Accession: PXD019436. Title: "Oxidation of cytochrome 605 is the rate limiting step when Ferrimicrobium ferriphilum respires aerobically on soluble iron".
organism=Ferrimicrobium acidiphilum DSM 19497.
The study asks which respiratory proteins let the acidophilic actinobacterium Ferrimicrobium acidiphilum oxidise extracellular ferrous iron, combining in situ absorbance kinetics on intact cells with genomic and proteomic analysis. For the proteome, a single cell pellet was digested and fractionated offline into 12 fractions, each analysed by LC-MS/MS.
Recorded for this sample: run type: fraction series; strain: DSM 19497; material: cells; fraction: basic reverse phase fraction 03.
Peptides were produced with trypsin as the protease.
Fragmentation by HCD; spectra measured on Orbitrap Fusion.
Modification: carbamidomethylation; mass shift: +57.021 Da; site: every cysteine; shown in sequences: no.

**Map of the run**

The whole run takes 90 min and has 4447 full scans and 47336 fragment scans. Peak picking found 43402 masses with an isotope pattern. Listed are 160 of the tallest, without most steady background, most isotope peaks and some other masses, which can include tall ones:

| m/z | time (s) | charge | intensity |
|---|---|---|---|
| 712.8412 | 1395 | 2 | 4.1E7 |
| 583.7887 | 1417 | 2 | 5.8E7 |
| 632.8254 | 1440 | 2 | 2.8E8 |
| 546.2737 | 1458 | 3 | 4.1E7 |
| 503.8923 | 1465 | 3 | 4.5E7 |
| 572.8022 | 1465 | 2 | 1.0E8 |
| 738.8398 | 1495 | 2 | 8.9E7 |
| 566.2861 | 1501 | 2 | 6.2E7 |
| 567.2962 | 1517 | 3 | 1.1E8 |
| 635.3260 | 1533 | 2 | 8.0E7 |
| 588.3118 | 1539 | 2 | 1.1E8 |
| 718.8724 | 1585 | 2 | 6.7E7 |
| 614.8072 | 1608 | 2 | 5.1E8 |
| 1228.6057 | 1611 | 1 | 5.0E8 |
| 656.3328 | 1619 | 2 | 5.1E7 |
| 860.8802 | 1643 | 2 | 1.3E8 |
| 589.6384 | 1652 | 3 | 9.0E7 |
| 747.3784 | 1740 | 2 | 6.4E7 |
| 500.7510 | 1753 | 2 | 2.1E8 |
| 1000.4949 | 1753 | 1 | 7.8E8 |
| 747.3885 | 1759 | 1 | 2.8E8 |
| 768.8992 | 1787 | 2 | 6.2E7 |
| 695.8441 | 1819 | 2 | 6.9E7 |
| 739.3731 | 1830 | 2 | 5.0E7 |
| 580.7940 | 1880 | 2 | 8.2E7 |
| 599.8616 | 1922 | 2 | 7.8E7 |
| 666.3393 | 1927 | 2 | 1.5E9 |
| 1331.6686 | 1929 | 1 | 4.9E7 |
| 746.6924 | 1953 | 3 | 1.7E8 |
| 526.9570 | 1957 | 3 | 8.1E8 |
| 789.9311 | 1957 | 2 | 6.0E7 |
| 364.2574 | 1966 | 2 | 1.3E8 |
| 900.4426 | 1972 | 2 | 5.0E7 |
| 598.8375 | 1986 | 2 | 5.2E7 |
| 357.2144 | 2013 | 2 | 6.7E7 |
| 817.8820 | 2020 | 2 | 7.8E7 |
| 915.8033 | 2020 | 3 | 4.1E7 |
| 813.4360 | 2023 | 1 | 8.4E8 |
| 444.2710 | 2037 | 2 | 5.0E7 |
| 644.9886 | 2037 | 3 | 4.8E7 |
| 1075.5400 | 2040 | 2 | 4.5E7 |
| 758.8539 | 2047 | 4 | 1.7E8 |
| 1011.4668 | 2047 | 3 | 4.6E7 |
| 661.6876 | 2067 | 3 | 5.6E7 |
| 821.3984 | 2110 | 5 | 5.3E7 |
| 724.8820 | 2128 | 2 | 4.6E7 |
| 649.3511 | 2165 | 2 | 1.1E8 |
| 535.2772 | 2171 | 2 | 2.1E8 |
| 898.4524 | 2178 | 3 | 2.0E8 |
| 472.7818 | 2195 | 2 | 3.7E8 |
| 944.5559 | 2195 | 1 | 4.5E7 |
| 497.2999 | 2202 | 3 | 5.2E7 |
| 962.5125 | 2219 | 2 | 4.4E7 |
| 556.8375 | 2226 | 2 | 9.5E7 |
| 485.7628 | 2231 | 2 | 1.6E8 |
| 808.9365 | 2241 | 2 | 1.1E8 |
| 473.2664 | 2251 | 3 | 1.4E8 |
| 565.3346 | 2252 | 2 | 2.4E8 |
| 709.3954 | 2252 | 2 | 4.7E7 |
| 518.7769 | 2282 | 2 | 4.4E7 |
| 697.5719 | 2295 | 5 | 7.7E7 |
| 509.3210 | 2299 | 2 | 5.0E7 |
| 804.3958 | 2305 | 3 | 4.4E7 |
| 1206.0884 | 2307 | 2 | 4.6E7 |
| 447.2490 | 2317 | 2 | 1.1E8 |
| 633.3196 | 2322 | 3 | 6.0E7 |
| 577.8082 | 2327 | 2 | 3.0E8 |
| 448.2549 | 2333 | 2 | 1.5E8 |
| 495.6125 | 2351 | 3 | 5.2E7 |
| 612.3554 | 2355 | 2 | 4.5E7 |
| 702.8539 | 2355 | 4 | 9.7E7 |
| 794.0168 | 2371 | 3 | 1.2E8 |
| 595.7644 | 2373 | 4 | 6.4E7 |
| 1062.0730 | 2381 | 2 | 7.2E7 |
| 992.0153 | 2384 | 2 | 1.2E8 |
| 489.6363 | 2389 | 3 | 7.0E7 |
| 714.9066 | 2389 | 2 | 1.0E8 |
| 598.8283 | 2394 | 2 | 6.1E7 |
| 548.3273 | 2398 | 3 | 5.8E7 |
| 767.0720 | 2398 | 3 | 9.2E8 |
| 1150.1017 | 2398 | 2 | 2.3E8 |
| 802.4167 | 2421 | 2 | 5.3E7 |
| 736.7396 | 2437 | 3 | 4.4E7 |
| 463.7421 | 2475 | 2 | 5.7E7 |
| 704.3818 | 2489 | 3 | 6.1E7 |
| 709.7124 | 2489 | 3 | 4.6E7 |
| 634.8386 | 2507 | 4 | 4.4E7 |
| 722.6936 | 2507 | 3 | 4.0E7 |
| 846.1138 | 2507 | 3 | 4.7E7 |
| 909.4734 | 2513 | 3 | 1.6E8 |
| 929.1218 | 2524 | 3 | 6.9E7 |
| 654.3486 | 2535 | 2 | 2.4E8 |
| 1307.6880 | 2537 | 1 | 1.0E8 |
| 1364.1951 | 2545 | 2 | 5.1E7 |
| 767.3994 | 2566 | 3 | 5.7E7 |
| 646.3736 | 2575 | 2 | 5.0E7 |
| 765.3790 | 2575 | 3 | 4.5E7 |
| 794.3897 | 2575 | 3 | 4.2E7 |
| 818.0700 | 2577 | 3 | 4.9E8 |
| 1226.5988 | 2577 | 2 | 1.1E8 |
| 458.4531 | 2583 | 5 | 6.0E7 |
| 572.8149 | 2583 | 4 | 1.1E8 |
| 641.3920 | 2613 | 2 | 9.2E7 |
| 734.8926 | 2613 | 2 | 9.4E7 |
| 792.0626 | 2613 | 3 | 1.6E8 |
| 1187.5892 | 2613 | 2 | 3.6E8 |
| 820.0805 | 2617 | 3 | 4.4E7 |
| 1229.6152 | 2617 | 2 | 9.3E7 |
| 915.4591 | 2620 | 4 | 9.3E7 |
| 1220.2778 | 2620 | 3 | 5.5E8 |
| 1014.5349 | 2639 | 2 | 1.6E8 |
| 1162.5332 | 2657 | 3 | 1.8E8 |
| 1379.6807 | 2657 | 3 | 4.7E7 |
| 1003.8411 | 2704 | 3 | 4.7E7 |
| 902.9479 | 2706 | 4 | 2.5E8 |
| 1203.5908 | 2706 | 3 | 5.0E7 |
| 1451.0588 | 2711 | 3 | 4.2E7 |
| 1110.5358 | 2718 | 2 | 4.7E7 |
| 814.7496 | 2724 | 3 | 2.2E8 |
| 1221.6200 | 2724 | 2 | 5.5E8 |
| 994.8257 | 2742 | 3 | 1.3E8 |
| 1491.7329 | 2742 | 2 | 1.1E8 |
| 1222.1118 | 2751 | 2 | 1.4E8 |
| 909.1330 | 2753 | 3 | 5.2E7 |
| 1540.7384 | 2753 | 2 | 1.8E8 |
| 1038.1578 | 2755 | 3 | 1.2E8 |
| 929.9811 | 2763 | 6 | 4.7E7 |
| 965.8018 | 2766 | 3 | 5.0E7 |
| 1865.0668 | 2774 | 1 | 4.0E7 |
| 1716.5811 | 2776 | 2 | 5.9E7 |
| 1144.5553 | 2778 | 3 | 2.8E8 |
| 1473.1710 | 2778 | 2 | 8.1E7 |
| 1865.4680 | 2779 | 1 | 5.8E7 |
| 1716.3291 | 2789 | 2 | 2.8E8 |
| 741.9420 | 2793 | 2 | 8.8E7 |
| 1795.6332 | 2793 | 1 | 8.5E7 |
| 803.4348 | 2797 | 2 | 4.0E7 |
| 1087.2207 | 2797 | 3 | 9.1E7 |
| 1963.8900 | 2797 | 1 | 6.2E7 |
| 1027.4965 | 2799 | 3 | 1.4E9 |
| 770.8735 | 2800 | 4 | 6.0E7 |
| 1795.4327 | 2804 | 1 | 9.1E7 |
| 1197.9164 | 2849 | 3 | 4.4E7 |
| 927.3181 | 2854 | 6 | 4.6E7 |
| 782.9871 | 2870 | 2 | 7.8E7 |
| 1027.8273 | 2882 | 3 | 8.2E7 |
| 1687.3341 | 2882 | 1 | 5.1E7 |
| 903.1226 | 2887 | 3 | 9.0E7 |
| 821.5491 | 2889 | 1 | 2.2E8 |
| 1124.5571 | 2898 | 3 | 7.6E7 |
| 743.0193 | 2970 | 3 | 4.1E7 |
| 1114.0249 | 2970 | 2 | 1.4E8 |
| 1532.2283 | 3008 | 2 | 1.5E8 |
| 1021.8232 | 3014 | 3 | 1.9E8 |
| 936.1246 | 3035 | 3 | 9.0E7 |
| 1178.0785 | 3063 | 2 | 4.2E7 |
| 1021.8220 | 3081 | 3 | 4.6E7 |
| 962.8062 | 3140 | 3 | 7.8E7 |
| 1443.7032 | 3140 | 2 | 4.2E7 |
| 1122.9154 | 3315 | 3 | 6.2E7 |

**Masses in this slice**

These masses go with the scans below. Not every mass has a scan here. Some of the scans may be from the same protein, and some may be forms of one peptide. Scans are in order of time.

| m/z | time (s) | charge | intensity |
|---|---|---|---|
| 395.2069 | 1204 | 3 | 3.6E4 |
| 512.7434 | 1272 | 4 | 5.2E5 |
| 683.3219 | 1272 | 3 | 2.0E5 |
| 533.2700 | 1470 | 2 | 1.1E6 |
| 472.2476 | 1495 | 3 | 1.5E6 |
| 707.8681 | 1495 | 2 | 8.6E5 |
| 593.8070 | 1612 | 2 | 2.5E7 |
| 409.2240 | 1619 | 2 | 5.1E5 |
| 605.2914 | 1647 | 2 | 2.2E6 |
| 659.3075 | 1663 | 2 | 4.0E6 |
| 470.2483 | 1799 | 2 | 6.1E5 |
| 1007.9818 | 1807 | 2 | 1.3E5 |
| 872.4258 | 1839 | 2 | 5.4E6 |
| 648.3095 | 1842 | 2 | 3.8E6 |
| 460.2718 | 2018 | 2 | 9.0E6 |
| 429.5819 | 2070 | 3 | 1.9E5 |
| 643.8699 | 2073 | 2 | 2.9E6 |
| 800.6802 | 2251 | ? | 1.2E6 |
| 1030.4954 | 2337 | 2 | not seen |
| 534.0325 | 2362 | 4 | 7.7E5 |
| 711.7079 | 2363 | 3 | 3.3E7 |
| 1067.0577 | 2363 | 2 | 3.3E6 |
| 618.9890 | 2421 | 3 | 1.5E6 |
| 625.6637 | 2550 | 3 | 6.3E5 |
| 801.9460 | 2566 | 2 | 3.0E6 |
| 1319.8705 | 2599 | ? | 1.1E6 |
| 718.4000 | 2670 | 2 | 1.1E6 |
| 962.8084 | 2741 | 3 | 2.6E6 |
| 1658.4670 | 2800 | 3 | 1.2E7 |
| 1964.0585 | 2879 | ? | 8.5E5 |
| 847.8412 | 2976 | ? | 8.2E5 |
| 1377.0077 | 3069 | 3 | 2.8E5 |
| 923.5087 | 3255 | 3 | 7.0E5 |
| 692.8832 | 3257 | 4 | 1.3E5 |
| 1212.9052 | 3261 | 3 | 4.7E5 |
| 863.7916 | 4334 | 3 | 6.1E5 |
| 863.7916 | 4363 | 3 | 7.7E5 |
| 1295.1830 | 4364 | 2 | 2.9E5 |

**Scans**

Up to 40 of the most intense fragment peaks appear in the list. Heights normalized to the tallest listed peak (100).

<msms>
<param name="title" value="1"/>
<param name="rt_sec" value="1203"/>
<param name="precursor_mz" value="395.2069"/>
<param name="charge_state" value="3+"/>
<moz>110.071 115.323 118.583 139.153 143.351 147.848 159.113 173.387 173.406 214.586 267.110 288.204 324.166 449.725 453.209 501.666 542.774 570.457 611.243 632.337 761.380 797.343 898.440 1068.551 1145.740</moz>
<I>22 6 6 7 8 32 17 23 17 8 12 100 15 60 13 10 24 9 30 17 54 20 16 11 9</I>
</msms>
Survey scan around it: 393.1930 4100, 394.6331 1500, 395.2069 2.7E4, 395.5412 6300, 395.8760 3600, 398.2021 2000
Rank 1: VSVHEQTDIR
Assignment confidence: high, 99%
Source protein: 16S/23S rRNA (Cytidine-2'-O)-methyltransferase TlyA (tlyA, A0A0D8FXV3)
Peak labels: y2 (288.20) | y7++ (449.73) | y6 (761.38) | y9++ (542.77) | imm. H (110.07) | a2 (159.11) | y5 (632.34) | y7 (898.44) | SVH internal (324.17) | SVHE internal (453.21) | HE internal (267.11)

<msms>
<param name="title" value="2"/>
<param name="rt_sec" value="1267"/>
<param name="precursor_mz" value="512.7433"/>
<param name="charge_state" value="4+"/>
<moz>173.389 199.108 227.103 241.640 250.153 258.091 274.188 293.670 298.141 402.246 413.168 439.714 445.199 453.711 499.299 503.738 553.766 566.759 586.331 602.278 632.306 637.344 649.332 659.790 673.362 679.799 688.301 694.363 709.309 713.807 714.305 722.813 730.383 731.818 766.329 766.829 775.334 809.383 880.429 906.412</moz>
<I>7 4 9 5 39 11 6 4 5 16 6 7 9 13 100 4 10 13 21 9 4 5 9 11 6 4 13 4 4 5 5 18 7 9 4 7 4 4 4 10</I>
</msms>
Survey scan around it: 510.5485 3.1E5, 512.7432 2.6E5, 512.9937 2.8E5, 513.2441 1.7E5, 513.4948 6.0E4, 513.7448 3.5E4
Rank 1: KKDNYPCPEADGSSPQVR
Assignment confidence: high, 99%
Source protein: Peptidyl-prolyl cis-trans isomerase (ppiB, A0A0D8FWD5)
Peak labels: y4 (499.30) | y4++ (250.15) | y5 (586.33) | b13-H2O++ (722.81) | y3 (402.25) | b7++ (453.71) | b9++ (566.76) | b12++ (688.30) | PC internal (258.09) | b11++ (659.79) | b7 (906.41) | b10++ (602.28) | PE internal (227.10) | b5 (649.33) | b7-NH3++ (445.20) | b13++ (731.82) | b14-H2O++ isotope (766.83) | y7 (730.38) | PEAD internal (413.17) | y2 (274.19) | y6 (673.36) | PEA internal (298.14) | y4-NH3++ (241.64) | y5++ (293.67) | b14++ (775.33) | b14-H2O++ (766.33) | PE-CO internal (199.11) | b5-NH3 (632.31)

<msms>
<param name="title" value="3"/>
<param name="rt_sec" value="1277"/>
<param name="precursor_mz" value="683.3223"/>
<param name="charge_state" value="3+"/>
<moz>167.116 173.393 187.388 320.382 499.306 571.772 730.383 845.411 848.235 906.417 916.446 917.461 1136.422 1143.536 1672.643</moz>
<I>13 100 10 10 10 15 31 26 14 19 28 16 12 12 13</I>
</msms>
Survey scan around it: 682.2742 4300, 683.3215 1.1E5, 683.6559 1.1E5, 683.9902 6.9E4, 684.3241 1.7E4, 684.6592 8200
Same neutral mass as scan 2, at another charge and at about the same time. The peaks in common include scan 2's b7, y4 and y7.
Rank 1: KKDNYPCPEADGSSPQVR
Assignment confidence: fairly high, 90%
Source protein: Peptidyl-prolyl cis-trans isomerase (ppiB, A0A0D8FWD5)
Peak labels: y7 (730.38) | y9 (916.45) | y8 (845.41) | b7 (906.42) | y11++ (571.77) | y4 (499.31)

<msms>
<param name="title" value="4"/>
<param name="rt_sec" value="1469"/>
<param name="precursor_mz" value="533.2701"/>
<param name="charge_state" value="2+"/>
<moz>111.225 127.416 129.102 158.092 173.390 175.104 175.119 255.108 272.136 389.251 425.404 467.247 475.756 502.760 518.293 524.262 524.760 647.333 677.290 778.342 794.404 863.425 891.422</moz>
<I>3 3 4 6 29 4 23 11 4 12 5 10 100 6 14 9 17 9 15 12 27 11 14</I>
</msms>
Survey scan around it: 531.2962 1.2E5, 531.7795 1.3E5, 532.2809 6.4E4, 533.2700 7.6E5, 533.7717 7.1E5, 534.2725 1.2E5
Rank 1: DRFEETLR
Assignment confidence: high, 99%
Source protein: Uncharacterized protein (FEAC_02160, A0A0D8FY12)
Peak labels: y7++ (475.76) | y6 (794.40) | y1 (175.12) | p-NH3++ (524.76) | b5 (677.29) | b7 (891.42) | y4 (518.29) | y3 (389.25) | b6 (778.34) | a7 (863.43) | b2-NH3 (255.11) | y7-NH3++ (467.25) | y5 (647.33) | p-H2O++ (524.26) | y1-NH3 (158.09) | b2 (272.14)

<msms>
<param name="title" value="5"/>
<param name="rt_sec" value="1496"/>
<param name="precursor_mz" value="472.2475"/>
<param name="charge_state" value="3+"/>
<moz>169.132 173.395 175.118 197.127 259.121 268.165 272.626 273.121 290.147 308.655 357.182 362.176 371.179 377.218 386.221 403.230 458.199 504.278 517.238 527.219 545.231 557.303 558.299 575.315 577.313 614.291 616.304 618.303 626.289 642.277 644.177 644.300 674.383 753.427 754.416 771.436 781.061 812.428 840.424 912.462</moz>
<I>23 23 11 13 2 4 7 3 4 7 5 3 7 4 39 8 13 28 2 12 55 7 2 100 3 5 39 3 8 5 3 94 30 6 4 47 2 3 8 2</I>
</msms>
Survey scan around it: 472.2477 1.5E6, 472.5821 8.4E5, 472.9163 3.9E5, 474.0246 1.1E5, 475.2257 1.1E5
Rank 1: ARDN[Deamidated]SVPVATIDR
Assignment confidence: fairly high, 95%
Source protein: Probable transcriptional regulatory protein FEAC_02710 (FEAC_02710, A0A0D8FY58)
Peak labels: y5 (575.32) | b6 (644.30) | b5 (545.23) | y7 (771.44) | y7++ (386.22) | a6 (616.30) | y6 (674.38) | y4 (504.28) | VP-CO internal (169.13) | VP internal (197.13) | b4 (458.20) | b5-H2O (527.22) | y1 (175.12) | b8 (840.42) | b6-H2O (626.29) | y3 (403.23) | b7++ (371.18) | y5-H2O (557.30) | y7-H2O (753.43) | y2 (290.15) | y7-H2O++ (377.22) | PVA internal (268.17) | y7-NH3 (754.42) | b5++ (273.12) | a8 (812.43) | b7-H2O++ (362.18) | a5 (517.24)

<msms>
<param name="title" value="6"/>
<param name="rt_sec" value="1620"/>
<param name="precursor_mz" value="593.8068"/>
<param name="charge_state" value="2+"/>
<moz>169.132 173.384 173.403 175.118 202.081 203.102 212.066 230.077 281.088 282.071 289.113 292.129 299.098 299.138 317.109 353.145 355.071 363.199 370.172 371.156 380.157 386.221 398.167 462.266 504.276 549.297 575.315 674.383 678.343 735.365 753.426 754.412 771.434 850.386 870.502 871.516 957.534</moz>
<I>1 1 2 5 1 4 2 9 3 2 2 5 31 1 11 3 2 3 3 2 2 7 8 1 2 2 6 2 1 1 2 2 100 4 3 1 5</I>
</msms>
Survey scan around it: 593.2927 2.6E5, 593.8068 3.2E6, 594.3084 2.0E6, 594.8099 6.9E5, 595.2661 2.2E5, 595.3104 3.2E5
Compared with scan 5, the neutral mass is about 228.12 Da lighter. The peaks in common include scan 5's y1, y4, y5, y6, y7 and y7++. Moved by the same mass: that scan's b4 to 230.08 (b2 here), b5 to 317.11 (b3 here).
Rank 1: DNSVPVATIDR
Assignment confidence: high, 99%
Source protein: Probable transcriptional regulatory protein FEAC_02710 (FEAC_02710, A0A0D8FY58)
Peak labels: y7 (771.43) | b3-H2O (299.10) | b3 (317.11) | b2 (230.08) | b4-H2O (398.17) | y7++ (386.22) | y5 (575.32) | y9 (957.53) | y1 (175.12) | y8 (870.50) | y7-NH3 (754.41) | a3 (289.11) | y7-H2O (753.43) | y4 (504.28) | b2-H2O (212.07) | y6 (674.38) | a2 (202.08)

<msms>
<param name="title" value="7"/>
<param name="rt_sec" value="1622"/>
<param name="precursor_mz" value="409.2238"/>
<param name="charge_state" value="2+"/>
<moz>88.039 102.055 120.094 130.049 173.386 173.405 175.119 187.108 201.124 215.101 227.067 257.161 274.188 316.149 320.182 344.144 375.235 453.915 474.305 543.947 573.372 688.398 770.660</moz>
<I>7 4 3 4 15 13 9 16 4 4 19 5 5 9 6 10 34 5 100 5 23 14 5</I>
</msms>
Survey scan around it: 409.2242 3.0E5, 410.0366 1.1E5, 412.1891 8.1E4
Rank 1: [Acetyl]-SDVVTVR
Assignment confidence: low, 55%
Not ruled out: EDVVTVR - low, 40%
Source protein: Leucine/isoleucine/valine transporter permease subunit (FEAC_28870, A0A0D8FR04), if the peptide is right
Peak labels (top candidate): y4 (474.31) | y3 (375.24) | y5 (573.37) | b2-H2O (227.07) | DV-CO internal (187.11) | y6 (688.40) | b3 (344.14) | a3 (316.15) | y1 (175.12) | imm. D (88.04) | y2 (274.19) | y2-NH3 (257.16) | VT internal (201.12) | DV internal (215.10) | b1 (130.05) | a1 (102.06)

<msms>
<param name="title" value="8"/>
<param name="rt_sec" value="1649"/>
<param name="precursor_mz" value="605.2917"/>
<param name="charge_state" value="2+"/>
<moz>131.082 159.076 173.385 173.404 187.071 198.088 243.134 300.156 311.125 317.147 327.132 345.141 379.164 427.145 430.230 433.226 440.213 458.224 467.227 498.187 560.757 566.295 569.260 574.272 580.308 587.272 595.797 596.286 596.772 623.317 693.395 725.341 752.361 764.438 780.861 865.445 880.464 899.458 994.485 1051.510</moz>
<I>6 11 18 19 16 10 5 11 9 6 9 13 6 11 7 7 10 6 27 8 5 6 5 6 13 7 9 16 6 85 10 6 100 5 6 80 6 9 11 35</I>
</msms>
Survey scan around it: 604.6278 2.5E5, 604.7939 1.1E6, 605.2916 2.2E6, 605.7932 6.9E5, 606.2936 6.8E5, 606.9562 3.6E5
Rank 1: GTGELEGVRYE
Assignment confidence: high, 99%
Source protein: Probable transcriptional regulatory protein FEAC_02710 (FEAC_02710, A0A0D8FY58)
Peak labels: y6 (752.36) | y5 (623.32) | y7 (865.45) | y9 (1051.51) | y3 (467.23) | p-H2O++ (596.29) | GE internal (187.07) | b4 (345.14) | GEL internal (300.16) | b2 (159.08) | y8 (994.49) | b5-H2O (440.21) | b3-H2O (198.09) | b9 (899.46) | b4-H2O (327.13) | y2 (311.13) | a5 (430.23) | b6 (587.27) | y7++ (433.23) | b5 (458.22) | a2 (131.08) | y4 (566.30) | a4 (317.15) | b6-H2O (569.26) | EL internal (243.13)

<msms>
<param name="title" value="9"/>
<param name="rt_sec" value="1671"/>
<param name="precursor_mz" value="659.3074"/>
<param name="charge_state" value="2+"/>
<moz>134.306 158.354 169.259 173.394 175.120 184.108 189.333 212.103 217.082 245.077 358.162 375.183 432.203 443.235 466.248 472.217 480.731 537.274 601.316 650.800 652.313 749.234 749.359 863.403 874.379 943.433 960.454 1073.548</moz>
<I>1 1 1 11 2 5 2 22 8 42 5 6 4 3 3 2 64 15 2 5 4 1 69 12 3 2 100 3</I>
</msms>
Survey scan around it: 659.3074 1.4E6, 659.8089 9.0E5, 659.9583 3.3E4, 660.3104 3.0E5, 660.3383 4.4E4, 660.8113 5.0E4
Rank 1: DELPNPGEYQR
Assignment confidence: high, 99%
Source protein: Peptidyl-prolyl cis-trans isomerase (ppiB, A0A0D8FWD5)
Peak labels: y8 (960.45) | y6 (749.36) | y8++ (480.73) | b2 (245.08) | PN internal (212.10) | y9++ (537.27) | y7 (863.40) | a2 (217.08) | y6++ (375.18) | p-NH3++ (650.80) | b3 (358.16) | PN-CO internal (184.11) | y5 (652.31) | y7++ (432.20) | y9 (1073.55) | y8-NH3++ (472.22) | y8-NH3 (943.43) | y1 (175.12)

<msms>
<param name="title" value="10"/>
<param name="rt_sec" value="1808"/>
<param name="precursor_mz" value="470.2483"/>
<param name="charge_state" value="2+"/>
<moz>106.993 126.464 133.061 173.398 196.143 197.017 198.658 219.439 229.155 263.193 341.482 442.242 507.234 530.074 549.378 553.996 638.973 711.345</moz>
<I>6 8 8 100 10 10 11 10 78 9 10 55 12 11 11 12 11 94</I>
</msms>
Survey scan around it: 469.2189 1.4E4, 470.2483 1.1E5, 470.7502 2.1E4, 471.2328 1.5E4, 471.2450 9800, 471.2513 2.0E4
Rank 1: RLGDPGDPL
Assignment confidence: low, 60%
Source protein: Pyruvate, phosphate dikinase (ppdK, A0A0D8FS54), if the peptide is right
Peak labels: b7 (711.35) | y2 (229.16) | b4 (442.24)

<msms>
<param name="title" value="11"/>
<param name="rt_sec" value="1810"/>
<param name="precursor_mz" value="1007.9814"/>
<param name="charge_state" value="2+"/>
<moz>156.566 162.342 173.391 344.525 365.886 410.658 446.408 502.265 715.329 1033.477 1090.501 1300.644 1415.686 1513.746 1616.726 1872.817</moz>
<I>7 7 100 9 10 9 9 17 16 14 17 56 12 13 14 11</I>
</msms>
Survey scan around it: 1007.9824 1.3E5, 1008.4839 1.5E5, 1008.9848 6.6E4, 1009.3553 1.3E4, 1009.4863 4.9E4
Rank 1: IDAVNSDPLGTTEAEPETR
Assignment confidence: fairly high, 90%
Source protein: Uncharacterized protein (FEAC_02160, A0A0D8FY12)
Peak labels: y12 (1300.64) | y10 (1090.50) | y4 (502.27) | b7 (715.33) | y9 (1033.48) | y15 (1616.73) | y13 (1415.69)

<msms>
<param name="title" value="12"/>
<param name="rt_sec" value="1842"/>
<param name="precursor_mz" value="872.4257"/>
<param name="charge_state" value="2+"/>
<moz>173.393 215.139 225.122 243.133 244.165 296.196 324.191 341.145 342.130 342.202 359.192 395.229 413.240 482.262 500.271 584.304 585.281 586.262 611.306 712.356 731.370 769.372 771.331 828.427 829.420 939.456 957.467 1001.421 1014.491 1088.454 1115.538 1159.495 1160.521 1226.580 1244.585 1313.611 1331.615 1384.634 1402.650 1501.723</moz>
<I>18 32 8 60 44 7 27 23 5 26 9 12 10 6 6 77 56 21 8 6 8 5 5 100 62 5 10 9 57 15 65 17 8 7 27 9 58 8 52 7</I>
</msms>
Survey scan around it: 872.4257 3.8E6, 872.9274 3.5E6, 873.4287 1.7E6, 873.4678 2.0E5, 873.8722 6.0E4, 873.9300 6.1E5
Rank 1: ELVASETGQ[Deamidated]PFPQDPK
Assignment confidence: high, 98%
Source protein: Pyruvate, phosphate dikinase (ppdK, A0A0D8FS54)
Peak labels: y7 (828.43) | y5 (584.30) | y10 (1115.54) | b2 (243.13) | y12 (1331.62) | y9 (1014.49) | y13 (1402.65) | y2 (244.17) | a2 (215.14) | b3-H2O (324.19) | y11 (1244.59) | b3 (342.20) | PQD internal (341.15) | b4-H2O (395.23) | y8 (957.47) | b4 (413.24) | y3 (359.19) | y12-H2O (1313.61) | y13-H2O (1384.63) | b6-H2O (611.31) | y6 (731.37) | b2-H2O (225.12) | y14 (1501.72) | y11-H2O (1226.58) | b5-H2O (482.26) | b7-H2O (712.36) | b5 (500.27) | y8-H2O (939.46) | b8-H2O (769.37)

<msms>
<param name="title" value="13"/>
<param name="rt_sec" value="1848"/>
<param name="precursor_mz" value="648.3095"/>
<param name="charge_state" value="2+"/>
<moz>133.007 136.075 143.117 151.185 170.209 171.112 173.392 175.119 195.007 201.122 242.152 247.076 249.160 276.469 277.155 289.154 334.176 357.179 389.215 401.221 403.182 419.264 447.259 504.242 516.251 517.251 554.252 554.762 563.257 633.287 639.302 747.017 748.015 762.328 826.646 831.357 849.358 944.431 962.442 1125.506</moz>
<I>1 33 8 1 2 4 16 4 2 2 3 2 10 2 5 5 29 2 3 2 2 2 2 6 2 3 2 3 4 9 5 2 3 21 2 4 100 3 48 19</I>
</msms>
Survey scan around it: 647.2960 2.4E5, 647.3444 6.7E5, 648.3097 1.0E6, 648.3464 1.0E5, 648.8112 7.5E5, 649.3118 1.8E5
Rank 1: GLYLSEEDVDR
Assignment confidence: high, 99%
Source protein: ATP-dependent zinc metalloprotease FtsH (ftsH2, A0A0D8FQF6)
Peak labels: y7 (849.36) | y8 (962.44) | imm. Y (136.08) | b3 (334.18) | y6 (762.33) | y9 (1125.51) | LY-CO internal (249.16) | y5 (633.29) | a2 (143.12) | y4 (504.24) | LY internal (277.16) | p-H2O++ (639.30) | y1 (175.12) | y9++ (563.26) | b2 (171.11) | y3 (389.22) | y8-H2O (944.43) | b4 (447.26) | LS internal (201.12) | a4 (419.26) | y9-H2O++ (554.25)

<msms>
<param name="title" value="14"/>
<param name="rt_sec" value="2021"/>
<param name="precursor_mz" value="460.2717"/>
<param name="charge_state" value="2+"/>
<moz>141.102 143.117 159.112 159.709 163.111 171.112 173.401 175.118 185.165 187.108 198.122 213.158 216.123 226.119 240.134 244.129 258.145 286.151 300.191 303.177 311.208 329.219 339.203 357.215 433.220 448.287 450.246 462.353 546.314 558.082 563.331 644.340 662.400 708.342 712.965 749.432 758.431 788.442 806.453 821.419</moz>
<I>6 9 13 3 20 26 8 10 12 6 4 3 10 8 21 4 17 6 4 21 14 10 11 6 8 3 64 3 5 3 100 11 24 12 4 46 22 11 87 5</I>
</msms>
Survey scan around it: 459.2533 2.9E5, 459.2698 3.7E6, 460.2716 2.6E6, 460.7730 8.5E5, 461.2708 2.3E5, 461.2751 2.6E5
Rank 1: LGSVLFGAR
Assignment confidence: high, 99%
Source protein: Alanine racemase N-terminal domain-containing protein (FEAC_15670, A0A0D8FTM9)
Peak labels: y5 (563.33) | y8 (806.45) | y4 (450.25) | y7 (749.43) | b2 (171.11) | y6 (662.40) | y3 (303.18) | b3-H2O (240.13) | b3 (258.15) | SV-CO internal (159.11) | VL-CO internal (185.17) | b4-H2O (339.20) | y8-H2O (788.44) | y1 (175.12) | a4 (329.22) | a2 (143.12) | y4-NH3 (433.22) | GSV-H2O internal (226.12) | b4 (357.22) | SV internal (187.11) | y3-NH3 (286.15) | SVL internal (300.19) | GSV internal (244.13) | VL internal (213.16)

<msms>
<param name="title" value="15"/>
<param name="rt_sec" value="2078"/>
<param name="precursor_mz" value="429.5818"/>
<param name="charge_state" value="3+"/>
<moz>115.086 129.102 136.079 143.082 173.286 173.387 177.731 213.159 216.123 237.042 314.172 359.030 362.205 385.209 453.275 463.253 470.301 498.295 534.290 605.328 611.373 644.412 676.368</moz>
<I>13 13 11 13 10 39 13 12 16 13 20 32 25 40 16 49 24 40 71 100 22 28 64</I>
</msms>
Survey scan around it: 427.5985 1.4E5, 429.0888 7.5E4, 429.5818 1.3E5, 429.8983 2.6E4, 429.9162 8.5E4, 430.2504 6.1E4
Rank 1: LAEALLAAATNTK
Assignment confidence: high, 99%
Source protein: Recombination protein RecR (recR, A0A0D8FTF8)
Peak labels: y6 (605.33) | y5 (534.29) | y7 (676.37) | y4 (463.25) | b5 (498.30) | b4 (385.21) | y3 (362.21) | a5 (470.30) | b6 (611.37) | b3 (314.17) | AA-CO internal (115.09) | AA internal (143.08) | y1-H2O (129.10)

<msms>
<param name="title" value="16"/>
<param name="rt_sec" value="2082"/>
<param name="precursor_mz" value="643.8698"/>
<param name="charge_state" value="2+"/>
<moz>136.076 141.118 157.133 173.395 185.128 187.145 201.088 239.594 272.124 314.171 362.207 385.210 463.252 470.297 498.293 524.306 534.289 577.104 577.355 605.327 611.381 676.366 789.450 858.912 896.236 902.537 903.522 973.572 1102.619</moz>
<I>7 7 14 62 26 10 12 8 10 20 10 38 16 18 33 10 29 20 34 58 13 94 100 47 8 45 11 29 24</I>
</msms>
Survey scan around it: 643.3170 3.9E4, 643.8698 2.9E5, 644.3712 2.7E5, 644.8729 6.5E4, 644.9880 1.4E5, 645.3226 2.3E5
Same neutral mass as scan 15, at another charge and at about the same time. Recurring here: scan 15's b4, b5, b6, y3, y4, y5, y6 and y7.
Rank 1: LAEALLAAATNTK
Assignment confidence: high, 99%
Source protein: Recombination protein RecR (recR, A0A0D8FTF8)
Peak labels: y8 (789.45) | y7 (676.37) | y6 (605.33) | y9 (902.54) | b4 (385.21) | b5 (498.29) | y5 (534.29) | y10 (973.57) | b2 (185.13) | y11 (1102.62) | b3 (314.17) | a5 (470.30) | y4 (463.25) | a2 (157.13) | b6 (611.38) | AE internal (201.09) | y3 (362.21) | AEA internal (272.12)

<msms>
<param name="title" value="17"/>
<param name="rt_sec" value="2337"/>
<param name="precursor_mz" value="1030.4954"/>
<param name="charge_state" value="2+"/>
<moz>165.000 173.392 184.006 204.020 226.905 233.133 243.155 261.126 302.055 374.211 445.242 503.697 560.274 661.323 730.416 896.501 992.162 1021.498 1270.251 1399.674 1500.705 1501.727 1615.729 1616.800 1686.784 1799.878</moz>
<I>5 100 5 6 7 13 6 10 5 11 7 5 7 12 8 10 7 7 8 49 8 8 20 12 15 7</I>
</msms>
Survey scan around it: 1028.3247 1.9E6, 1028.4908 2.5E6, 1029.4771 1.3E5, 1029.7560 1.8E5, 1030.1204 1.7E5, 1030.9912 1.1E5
Rank 1: M[Oxidation]ILADTPADEEQALEELR
Assignment confidence: fairly high, 90%
Source protein: Pyruvate, phosphate dikinase (ppdK, A0A0D8FS54)
Peak labels: y12 (1399.67) | y14 (1615.73) | y15 (1686.78) | a2 (233.13) | b6 (661.32) | b3 (374.21) | b2 (261.13) | y13 (1500.71) | y6 (730.42) | y16 (1799.88) | b4 (445.24) | p-H2O++ (1021.50) | b5 (560.27)

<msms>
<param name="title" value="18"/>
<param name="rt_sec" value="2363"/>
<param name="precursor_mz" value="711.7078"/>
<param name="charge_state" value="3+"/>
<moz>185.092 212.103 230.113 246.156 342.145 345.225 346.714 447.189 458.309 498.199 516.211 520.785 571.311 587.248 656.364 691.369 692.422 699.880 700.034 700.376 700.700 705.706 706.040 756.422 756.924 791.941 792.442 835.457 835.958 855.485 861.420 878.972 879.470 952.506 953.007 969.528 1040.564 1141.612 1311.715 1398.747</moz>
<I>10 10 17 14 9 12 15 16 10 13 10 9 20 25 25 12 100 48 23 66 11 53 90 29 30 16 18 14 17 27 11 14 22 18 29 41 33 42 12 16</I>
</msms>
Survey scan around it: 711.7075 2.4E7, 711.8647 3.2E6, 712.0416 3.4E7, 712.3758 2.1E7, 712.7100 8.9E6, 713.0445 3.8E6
Rank 1: QTFSSALSGLTANYPHLVAR
Assignment confidence: high, 99%
Source protein: PBP domain-containing protein (FEAC_05050, A0A0D8FYS0)
Peak labels: y6 (692.42) | p-NH3+++ (706.04) | y13++ isotope (700.38) | p-H2O+++ (705.71) | y13++ (699.88) | y10 (1141.61) | y8 (969.53) | y9 (1040.56) | y14++ isotope (756.92) | y18++ isotope (953.01) | y14++ (756.42) | y7 (855.49) | y12++ (656.36) | y17++ isotope (879.47) | y10++ (571.31) | y18++ (952.51) | y15++ isotope (792.44) | y16++ isotope (835.96) | b2 (230.11) | y15++ (791.94) | b4-NH3 (447.19) | y13 (1398.75) | y6++ (346.71) | y2 (246.16) | y17++ (878.97) | y16++ (835.46) | y3 (345.23) | y13-NH3++ (691.37) | y12 (1311.72) | b9-H2O (861.42) | b2-H2O (212.10) | y4 (458.31) | y9++ (520.79)

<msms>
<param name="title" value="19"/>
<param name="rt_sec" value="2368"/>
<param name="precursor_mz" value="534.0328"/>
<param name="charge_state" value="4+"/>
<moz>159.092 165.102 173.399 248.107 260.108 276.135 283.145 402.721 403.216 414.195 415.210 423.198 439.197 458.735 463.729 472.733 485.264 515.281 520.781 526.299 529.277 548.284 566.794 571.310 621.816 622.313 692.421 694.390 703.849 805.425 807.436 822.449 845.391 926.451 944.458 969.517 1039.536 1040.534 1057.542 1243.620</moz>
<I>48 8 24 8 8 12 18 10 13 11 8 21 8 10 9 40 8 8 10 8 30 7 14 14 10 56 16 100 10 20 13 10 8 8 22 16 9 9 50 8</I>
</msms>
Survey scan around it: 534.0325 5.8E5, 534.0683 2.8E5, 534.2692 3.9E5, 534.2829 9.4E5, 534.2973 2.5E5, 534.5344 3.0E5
The same neutral mass as scan 18, in a different charge state and at about the same time. The peaks in common include that scan's y6, y8, y9++ and y10++.
Rank 1: QTFSSALSGLTANYPHLVAR
Assignment confidence: low, 60%
Source protein: PBP domain-containing protein (FEAC_05050, A0A0D8FYS0), if the peptide is right
Peak labels: y6 (692.42) | y8 (969.52) | y10++ (571.31) | y9++ (520.78) | y8++ (485.26)

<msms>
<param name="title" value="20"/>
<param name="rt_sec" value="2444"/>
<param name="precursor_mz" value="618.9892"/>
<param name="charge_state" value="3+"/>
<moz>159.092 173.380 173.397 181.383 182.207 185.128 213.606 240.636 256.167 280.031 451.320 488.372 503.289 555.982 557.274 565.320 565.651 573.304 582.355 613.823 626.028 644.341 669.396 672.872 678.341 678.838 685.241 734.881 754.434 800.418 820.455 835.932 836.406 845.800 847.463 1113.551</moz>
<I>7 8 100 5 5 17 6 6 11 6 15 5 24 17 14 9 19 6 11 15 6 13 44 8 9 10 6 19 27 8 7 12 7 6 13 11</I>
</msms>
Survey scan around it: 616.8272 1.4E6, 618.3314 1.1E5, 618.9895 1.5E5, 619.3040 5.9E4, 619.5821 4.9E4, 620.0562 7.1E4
Rank 1: IAAMLELGAGFHPDLSGR
Assignment confidence: fairly high, 90%
Source protein: Teichoic acids export ATP-binding protein TagH (tagH, A0A0D8FVE7)
Peak labels: y14++ (734.88) | b2 (185.13) | y12++ (613.82) | y11++ (557.27) | y6 (644.34) | y16++ (835.93) | b3 (256.17) | y11 (1113.55) | y13++ isotope (678.84) | y13++ (678.34)

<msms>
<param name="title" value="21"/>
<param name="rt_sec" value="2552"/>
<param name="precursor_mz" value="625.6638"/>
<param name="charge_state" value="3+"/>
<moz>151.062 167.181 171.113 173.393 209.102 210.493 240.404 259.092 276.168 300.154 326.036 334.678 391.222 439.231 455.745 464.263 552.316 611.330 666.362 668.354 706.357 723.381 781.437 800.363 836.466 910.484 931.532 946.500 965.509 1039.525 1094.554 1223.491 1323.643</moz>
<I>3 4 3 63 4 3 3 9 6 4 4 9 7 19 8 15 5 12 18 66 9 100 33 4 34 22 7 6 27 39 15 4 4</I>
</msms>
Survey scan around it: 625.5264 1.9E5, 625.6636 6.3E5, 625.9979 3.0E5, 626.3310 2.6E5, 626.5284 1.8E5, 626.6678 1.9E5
Rank 1: HAAALFGLEELGNIYTR
Assignment confidence: high, 99%
Source protein: Methionine gamma-lyase (mdeA, A0A0D8FTR6)
Peak labels: y6 (723.38) | b7 (668.35) | b10 (1039.53) | y7 (836.47) | b8 (781.44) | y8 (965.51) | b9 (910.48) | y3 (439.23) | y5 (666.36) | b5 (464.26) | y9 (1094.55) | b6 (611.33) | EE internal (259.09) | b7++ (334.68) | b9++ (455.75) | b8++ (391.22) | y2 (276.17) | y4 (552.32) | b2 (209.10) | GLE internal (300.15) | GL internal (171.11)

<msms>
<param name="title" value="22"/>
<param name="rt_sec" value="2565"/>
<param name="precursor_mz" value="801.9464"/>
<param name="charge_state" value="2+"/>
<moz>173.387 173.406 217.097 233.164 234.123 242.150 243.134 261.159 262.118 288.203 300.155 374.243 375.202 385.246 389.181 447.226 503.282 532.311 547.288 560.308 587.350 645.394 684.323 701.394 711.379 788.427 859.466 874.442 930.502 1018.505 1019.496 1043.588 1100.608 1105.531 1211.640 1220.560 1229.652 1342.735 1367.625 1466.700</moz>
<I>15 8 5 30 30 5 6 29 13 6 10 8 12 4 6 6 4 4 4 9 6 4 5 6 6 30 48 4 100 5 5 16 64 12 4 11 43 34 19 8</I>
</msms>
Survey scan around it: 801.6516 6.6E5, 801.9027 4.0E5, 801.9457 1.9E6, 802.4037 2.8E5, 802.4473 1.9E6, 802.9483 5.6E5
Rank 1: FILEGIAASNGLELR
Assignment confidence: high, 99%
Source protein: Kynureninase (kynU, A0A0D8FX77)
Peak labels: y9 (930.50) | y11 (1100.61) | y8 (859.47) | y12 (1229.65) | y13 (1342.74) | a2 (233.16) | y7 (788.43) | b2 (261.16) | y10 (1043.59) | LEG internal (300.16) | b5 (560.31) | b3 (374.24) | y6 (701.39) | LE internal (243.13) | y5 (587.35) | y2 (288.20) | GIA internal (242.15) | a5 (532.31) | b4 (503.28) | y12-H2O (1211.64)

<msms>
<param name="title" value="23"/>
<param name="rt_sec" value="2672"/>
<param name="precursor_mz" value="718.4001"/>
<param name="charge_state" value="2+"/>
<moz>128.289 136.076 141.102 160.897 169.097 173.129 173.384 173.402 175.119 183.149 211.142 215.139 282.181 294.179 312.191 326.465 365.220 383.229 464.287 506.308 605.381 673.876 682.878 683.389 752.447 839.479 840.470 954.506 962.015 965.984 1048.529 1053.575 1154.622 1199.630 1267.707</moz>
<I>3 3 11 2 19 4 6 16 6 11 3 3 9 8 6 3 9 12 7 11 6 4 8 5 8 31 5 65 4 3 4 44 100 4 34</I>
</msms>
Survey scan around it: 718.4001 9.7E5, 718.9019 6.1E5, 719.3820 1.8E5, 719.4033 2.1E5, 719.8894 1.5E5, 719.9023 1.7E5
Rank 1: APITVN[Deamidated]SFVFLAR
Assignment confidence: high, 99%
Source protein: Peptidyl-prolyl cis-trans isomerase (ppiB, A0A0D8FWD5)
Peak labels: y10 (1154.62) | y8 (954.51) | y9 (1053.58) | y11 (1267.71) | y7 (839.48) | b2 (169.10) | b4 (383.23) | a2 (141.10) | PI-CO internal (183.15) | y4 (506.31) | b4-H2O (365.22) | b3 (282.18) | y12++ (682.88) | y6 (752.45) | PIT-H2O internal (294.18) | b5-H2O (464.29) | PIT internal (312.19) | y1 (175.12) | y5 (605.38) | y12-H2O++ (673.88) | IT internal (215.14) | PI internal (211.14)

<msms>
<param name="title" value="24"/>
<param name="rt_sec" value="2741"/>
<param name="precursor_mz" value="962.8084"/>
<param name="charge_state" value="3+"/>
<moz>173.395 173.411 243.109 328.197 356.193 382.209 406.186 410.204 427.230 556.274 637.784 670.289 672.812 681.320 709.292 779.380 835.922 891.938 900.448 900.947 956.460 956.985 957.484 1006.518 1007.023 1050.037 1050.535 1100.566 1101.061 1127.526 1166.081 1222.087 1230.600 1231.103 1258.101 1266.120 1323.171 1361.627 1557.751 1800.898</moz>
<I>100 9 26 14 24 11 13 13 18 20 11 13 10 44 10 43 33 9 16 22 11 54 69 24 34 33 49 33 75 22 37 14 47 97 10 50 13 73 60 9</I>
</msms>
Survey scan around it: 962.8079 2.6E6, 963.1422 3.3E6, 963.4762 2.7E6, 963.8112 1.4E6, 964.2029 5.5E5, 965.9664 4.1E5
Rank 1: GANLAEMTSVLELPVPHGFTISTDACR
Assignment confidence: high, 99%
Source protein: Pyruvate, phosphate dikinase (ppdK, A0A0D8FS54)
Peak labels: y22++ isotope (1231.10) | y20++ isotope (1101.06) | y12 (1361.63) | y17++ isotope (957.48) | y14 (1557.75) | y17++ (956.99) | y23++ (1266.12) | y19++ isotope (1050.54) | y22++ (1230.60) | y12++ (681.32) | y14++ (779.38) | y21++ (1166.08) | y18++ isotope (1007.02) | y15++ (835.92) | y20++ (1100.57) | y19++ (1050.04) | b3 (243.11) | y18++ (1006.52) | b4 (356.19) | y10 (1127.53) | y16++ isotope (900.95) | b6 (556.27) | b5 (427.23) | y16++ (900.45) | a4 (328.20) | y22-NH3++ (1222.09) | y3 (406.19) | b5-NH3 (410.20) | b7-NH3 (670.29) | b10-H2O (956.46) | y12-NH3++ (672.81) | y6 (709.29) | y16-NH3++ (891.94)

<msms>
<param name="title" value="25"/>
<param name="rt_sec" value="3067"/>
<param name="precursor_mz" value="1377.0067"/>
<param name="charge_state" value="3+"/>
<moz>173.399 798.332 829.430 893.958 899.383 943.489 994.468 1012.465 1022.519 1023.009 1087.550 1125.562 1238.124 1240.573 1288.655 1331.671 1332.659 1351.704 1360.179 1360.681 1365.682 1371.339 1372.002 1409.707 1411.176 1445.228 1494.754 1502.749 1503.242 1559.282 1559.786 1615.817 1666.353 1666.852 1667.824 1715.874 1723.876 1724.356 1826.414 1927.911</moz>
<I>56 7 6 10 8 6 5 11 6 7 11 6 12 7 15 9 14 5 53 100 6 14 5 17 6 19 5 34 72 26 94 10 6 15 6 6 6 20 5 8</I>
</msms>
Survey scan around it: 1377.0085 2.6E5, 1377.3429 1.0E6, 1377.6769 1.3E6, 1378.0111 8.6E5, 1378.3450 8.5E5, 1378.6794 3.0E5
Rank 1: YLSDGFDTIIDAVGSTSTIESAVETVRPGGEVIMAGMPSR
Assignment confidence: fairly high, 90%
Source protein: D-arabitol-phosphate dehydrogenase (FEAC_14390, A0A0D8FX06)
Peak labels: y27++ isotope (1360.68) | y30++ isotope (1503.24) | y27++ (1360.18) | y30++ (1502.75) | y31++ (1559.28) | y29++ (1445.23) | y28++ (1409.71) | y33++ isotope (1666.85) | p-NH3+++ (1371.34) | b9 (1012.47) | y17++ (893.96) | y32++ (1615.82) | y26++ (1331.67) | b8 (899.38) | b11 (1240.57) | b7 (798.33) | b10 (1125.56) | y34++ (1723.88) | y33++ (1666.35) | y18++ (943.49) | y20++ (1022.52) | y16++ (829.43) | b9-H2O (994.47)

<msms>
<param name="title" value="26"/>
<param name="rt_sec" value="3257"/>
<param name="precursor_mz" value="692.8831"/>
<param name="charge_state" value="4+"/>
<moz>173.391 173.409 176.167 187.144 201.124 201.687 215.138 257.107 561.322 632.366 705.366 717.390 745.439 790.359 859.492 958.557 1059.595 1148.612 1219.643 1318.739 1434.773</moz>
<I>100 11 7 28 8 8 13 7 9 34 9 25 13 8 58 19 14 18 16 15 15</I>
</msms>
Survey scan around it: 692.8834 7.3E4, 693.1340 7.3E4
Rank 1: TLAAEVIAHELGLDLYTVNLATVVDK
Assignment confidence: fairly high, 90%
Source protein: ATP-dependent zinc metalloprotease FtsH (ftsH2, A0A0D8FQF6)
Peak labels: y8 (859.49) | y6 (632.37) | a2 (187.14) | b14++ (717.39) | y9 (958.56) | b11 (1148.61) | b13 (1318.74) | y10 (1059.60) | b2 (215.14) | y7 (745.44) | y5 (561.32) | TV internal (201.12)

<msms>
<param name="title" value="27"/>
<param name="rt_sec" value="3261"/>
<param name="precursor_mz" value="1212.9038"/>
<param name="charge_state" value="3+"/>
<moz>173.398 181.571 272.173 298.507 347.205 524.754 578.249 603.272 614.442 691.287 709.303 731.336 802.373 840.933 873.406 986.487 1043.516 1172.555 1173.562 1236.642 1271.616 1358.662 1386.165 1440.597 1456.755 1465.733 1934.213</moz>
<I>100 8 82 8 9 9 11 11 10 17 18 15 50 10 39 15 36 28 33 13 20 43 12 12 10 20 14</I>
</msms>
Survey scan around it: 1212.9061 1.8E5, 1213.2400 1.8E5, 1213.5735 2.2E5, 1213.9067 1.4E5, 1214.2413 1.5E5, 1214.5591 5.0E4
Rank 1: SGAQFSMPGMMDTVLNLGLNDVSVEGLAAQTDDPR
Assignment confidence: fairly high, 90%
Source protein: Pyruvate, phosphate dikinase (ppdK, A0A0D8FS54)
Peak labels: y2 (272.17) | y7 (802.37) | y13 (1358.66) | y8 (873.41) | y10 (1043.52) | y11 isotope (1173.56) | y11 (1172.56) | y12 (1271.62) | b7 (709.30) | b7-H2O (691.29) | y9 (986.49) | y6 (731.34) | b14 (1440.60) | y5 (603.27) | b6 (578.25)

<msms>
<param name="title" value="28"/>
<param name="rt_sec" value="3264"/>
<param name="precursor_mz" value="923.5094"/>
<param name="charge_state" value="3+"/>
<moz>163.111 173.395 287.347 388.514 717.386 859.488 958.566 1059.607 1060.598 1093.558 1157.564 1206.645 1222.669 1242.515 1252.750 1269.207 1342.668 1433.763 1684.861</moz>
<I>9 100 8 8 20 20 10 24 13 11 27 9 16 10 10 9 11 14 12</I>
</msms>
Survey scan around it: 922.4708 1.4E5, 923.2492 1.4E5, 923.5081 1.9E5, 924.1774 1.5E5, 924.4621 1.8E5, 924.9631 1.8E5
The same neutral mass as scan 26, at another charge and at about the same time. Recurring here: that scan's b14++, y8, y9 and y10.
Rank 1: TLAAEVIAHELGLDLYTVNLATVVDK
Assignment confidence: low, 60%
Source protein: ATP-dependent zinc metalloprotease FtsH (ftsH2, A0A0D8FQF6), if the peptide is right
Peak labels: y10 (1059.61) | b14++ (717.39) | y8 (859.49) | y11 (1222.67) | b14 (1433.76) | y9 (958.57) | y22++ (1206.65)

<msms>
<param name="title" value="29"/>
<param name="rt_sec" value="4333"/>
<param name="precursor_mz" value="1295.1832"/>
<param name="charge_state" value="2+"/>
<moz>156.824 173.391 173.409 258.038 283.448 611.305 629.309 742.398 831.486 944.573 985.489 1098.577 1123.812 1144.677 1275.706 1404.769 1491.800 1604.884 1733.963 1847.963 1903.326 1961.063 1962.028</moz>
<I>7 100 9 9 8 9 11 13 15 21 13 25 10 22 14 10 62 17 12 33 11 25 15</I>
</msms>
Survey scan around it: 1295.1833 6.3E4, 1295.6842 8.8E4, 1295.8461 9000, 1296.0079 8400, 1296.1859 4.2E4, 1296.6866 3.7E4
Rank 1: ADVQ[Deamidated]TLLDQISEMTVIELSELLK
Assignment confidence: medium, 80%
Source protein: Large ribosomal subunit protein bL12 (rplL, A0A0D8FXJ3), if the peptide is right
Peak labels: y13 (1491.80) | y16 (1847.96) | b10 (1098.58) | y17 (1961.06) | y10 (1144.68) | y8 (944.57) | y14 (1604.88) | y7 (831.49) | y11 (1275.71) | b9 (985.49) | b7 (742.40) | b6 (629.31) | y12 (1404.77) | b6-H2O (611.31)

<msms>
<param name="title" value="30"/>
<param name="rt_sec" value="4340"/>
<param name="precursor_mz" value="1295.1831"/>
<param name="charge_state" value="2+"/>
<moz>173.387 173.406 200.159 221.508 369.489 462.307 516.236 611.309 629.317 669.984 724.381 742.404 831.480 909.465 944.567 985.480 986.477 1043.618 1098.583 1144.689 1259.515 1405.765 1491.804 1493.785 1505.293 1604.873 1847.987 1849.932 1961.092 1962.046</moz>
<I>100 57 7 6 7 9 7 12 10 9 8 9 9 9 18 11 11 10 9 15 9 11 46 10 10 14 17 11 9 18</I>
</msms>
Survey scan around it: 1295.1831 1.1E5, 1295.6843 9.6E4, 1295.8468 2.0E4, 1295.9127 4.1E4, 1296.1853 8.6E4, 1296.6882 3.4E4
Rank 1: ADVQ[Deamidated]TLLDQISEMTVIELSELLK
Assignment confidence: medium, 80%
Source protein: Large ribosomal subunit protein bL12 (rplL, A0A0D8FXJ3), if the peptide is right
Peak labels: y13 (1491.80) | y8 (944.57) | y16 (1847.99) | y10 (1144.69) | y14 (1604.87) | b6-H2O (611.31) | b9 isotope (986.48) | b9 (985.48) | b6 (629.32) | y9 (1043.62) | y7 (831.48) | b10 (1098.58) | b7 (742.40) | b7-H2O (724.38) | b5 (516.24)

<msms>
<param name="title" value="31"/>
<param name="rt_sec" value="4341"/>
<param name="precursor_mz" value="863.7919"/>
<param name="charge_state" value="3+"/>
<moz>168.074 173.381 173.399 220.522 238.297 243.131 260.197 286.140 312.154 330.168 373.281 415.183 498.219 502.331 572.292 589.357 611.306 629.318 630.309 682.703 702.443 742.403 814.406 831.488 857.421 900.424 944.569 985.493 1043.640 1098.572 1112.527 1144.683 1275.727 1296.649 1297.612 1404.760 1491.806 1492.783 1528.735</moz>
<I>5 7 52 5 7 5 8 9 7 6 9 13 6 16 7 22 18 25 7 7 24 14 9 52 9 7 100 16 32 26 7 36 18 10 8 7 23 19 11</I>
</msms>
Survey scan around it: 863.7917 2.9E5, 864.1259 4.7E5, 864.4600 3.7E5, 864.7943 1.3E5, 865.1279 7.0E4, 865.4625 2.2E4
Rank 1: ADVQ[Deamidated]TLLDQISEMTVIELSELLK
Assignment confidence: high, 98%
Source protein: Large ribosomal subunit protein bL12 (rplL, A0A0D8FXJ3)
Peak labels: y8 (944.57) | y7 (831.49) | y10 (1144.68) | y9 (1043.64) | b10 (1098.57) | b6 (629.32) | y6 (702.44) | y13 (1491.81) | y5 (589.36) | b6-H2O (611.31) | y11 (1275.73) | y4 (502.33) | b9 (985.49) | b7 (742.40) | b4 (415.18) | b14-H2O (1528.74) | b12-H2O (1296.65) | b3 (286.14) | y3 (373.28) | b8 (857.42) | b12-NH3 (1297.61) | y2 (260.20) | y12 (1404.76) | VQ[Deamidated]T-H2O internal (312.15) | b5-H2O (498.22) | VQ[Deamidated]T internal (330.17)

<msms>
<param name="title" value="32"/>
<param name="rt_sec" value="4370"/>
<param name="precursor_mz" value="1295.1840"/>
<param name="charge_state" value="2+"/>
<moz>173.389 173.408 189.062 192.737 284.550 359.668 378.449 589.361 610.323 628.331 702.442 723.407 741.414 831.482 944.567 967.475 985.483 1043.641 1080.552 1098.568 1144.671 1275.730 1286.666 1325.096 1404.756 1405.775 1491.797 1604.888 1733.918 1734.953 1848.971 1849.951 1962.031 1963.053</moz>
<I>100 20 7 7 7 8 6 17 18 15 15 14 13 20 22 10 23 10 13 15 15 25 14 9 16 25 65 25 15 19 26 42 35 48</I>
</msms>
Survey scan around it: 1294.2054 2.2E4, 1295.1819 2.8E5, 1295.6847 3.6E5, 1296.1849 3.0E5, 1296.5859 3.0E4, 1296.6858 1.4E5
The same neutral mass as scan 31, in a different charge state and at about the same time. A modification may sit on another residue here, which would move the fragments between the two sites. Recurring here: that scan's y6, y7, y8, y9, y10, y11, y12 and y13.
Rank 1: ADVQTLLDQ[Deamidated]ISEMTVIELSELLK
Assignment confidence: high, 99%
Source protein: Large ribosomal subunit protein bL12 (rplL, A0A0D8FXJ3)
Peak labels: y13 (1491.80) | y17 (1962.03) | y16 (1848.97) | y14 (1604.89) | y11 (1275.73) | b9 (985.48) | y8 (944.57) | y7 (831.48) | b6-H2O (610.32) | y5 (589.36) | y12 (1404.76) | y10 (1144.67) | b6 (628.33) | b10 (1098.57) | y15 (1733.92) | y6 (702.44) | b7-H2O (723.41) | p-NH3++ (1286.67) | b10-H2O (1080.55) | b7 (741.41) | y9 (1043.64) | b9-H2O (967.48)

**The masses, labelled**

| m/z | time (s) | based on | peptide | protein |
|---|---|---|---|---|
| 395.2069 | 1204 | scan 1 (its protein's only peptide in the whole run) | VSVHEQTDIR | tlyA (rests on one peptide) |
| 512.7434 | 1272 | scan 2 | KKDNYPCPEADGSSPQVR | ppiB |
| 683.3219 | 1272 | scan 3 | KKDNYPCPEADGSSPQVR | ppiB |
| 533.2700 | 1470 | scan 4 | DRFEETLR | Uncharacterized protein (A0A0D8FY12) |
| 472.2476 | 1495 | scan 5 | ARDN[Deamidated]SVPVATIDR | Probable transcriptional regulatory protein FEAC_02710 (A0A0D8FY58) |
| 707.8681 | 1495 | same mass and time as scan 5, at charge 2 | ARDN[Deamidated]SVPVATIDR | Probable transcriptional regulatory protein FEAC_02710 (A0A0D8FY58) |
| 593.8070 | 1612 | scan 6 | DNSVPVATIDR | Probable transcriptional regulatory protein FEAC_02710 (A0A0D8FY58) |
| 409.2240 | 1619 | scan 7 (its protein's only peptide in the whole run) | [Acetyl]-SDVVTVR (uncertain) | Leucine/isoleucine/valine transporter permease subunit (A0A0D8FR04), if the peptide is right (rests on one peptide) |
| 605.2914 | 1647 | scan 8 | GTGELEGVRYE | Probable transcriptional regulatory protein FEAC_02710 (A0A0D8FY58) |
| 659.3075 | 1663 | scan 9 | DELPNPGEYQR | ppiB |
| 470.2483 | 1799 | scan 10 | RLGDPGDPL (uncertain) | ppdK, if the peptide is right |
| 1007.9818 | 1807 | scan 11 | IDAVNSDPLGTTEAEPETR | Uncharacterized protein (A0A0D8FY12) |
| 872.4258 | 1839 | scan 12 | ELVASETGQ[Deamidated]PFPQDPK | ppdK |
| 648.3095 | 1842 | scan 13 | GLYLSEEDVDR | ftsH2 |
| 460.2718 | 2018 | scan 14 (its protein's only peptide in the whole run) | LGSVLFGAR | Alanine racemase N-terminal domain-containing protein (A0A0D8FTM9) (rests on one peptide) |
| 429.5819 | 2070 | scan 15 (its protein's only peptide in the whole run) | LAEALLAAATNTK | recR (rests on one peptide) |
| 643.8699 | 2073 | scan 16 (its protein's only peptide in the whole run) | LAEALLAAATNTK | recR (rests on one peptide) |
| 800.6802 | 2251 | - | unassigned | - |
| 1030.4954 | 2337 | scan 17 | M[Oxidation]ILADTPADEEQALEELR | ppdK |
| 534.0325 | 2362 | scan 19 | QTFSSALSGLTANYPHLVAR (uncertain) | PBP domain-containing protein (A0A0D8FYS0), if the peptide is right |
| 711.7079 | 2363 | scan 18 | QTFSSALSGLTANYPHLVAR | PBP domain-containing protein (A0A0D8FYS0) |
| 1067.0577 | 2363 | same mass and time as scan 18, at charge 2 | QTFSSALSGLTANYPHLVAR | PBP domain-containing protein (A0A0D8FYS0) |
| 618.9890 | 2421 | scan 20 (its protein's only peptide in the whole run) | IAAMLELGAGFHPDLSGR | tagH (rests on one peptide) |
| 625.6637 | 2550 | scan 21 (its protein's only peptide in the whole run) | HAAALFGLEELGNIYTR | mdeA (rests on one peptide) |
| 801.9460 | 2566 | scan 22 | FILEGIAASNGLELR | kynU |
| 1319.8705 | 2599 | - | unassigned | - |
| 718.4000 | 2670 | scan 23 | APITVN[Deamidated]SFVFLAR | ppiB |
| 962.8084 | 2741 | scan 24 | GANLAEMTSVLELPVPHGFTISTDACR | ppdK |
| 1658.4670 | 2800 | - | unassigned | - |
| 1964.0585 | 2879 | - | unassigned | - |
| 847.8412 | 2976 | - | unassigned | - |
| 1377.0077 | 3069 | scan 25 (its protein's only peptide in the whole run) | YLSDGFDTIIDAVGSTSTIESAVETVRPGGEVIMAGMPSR | D-arabitol-phosphate dehydrogenase (A0A0D8FX06) (rests on one peptide) |
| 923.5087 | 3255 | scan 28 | TLAAEVIAHELGLDLYTVNLATVVDK (uncertain) | ftsH2, if the peptide is right |
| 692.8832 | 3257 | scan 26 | TLAAEVIAHELGLDLYTVNLATVVDK | ftsH2 |
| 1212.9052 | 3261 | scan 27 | SGAQFSMPGMMDTVLNLGLNDVSVEGLAAQTDDPR | ppdK |
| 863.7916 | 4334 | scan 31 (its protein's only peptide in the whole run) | ADVQ[Deamidated]TLLDQISEMTVIELSELLK | rplL (rests on one peptide) |
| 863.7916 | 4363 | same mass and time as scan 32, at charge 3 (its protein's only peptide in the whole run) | ADVQTLLDQ[Deamidated]ISEMTVIELSELLK | rplL (rests on one peptide) |
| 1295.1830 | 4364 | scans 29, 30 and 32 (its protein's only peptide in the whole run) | ADVQTLLDQ[Deamidated]ISEMTVIELSELLK | rplL (rests on one peptide) |

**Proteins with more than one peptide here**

- Scans 2, 3, 9 and 23: 3 peptides of Peptidyl-prolyl cis-trans isomerase (ppiB, A0A0D8FWD5). These scans cover residues 5-22, 58-70 and 107-117 of its 190 residues.
- Scans 4 and 11: 2 peptides of Uncharacterized protein (FEAC_02160, A0A0D8FY12). These scans cover residues 84-102 and 167-174 of its 340 residues.
- Scans 5, 6 and 8: 3 peptides of Probable transcriptional regulatory protein FEAC_02710 (FEAC_02710, A0A0D8FY58). These scans cover residues 56-68 and 73-83 of its 249 residues.
- Scans 12, 17, 24 and 27: 4 peptides of Pyruvate, phosphate dikinase (ppdK, A0A0D8FS54). These scans cover residues 26-52, 95-129, 187-202 and 578-595 of its 873 residues. Scan 10 may belong here too.
- Scans 13 and 26: 2 peptides of ATP-dependent zinc metalloprotease FtsH (ftsH2, A0A0D8FQF6). These scans cover residues 40-50 and 489-514 of its 699 residues. Scan 28 may belong here too.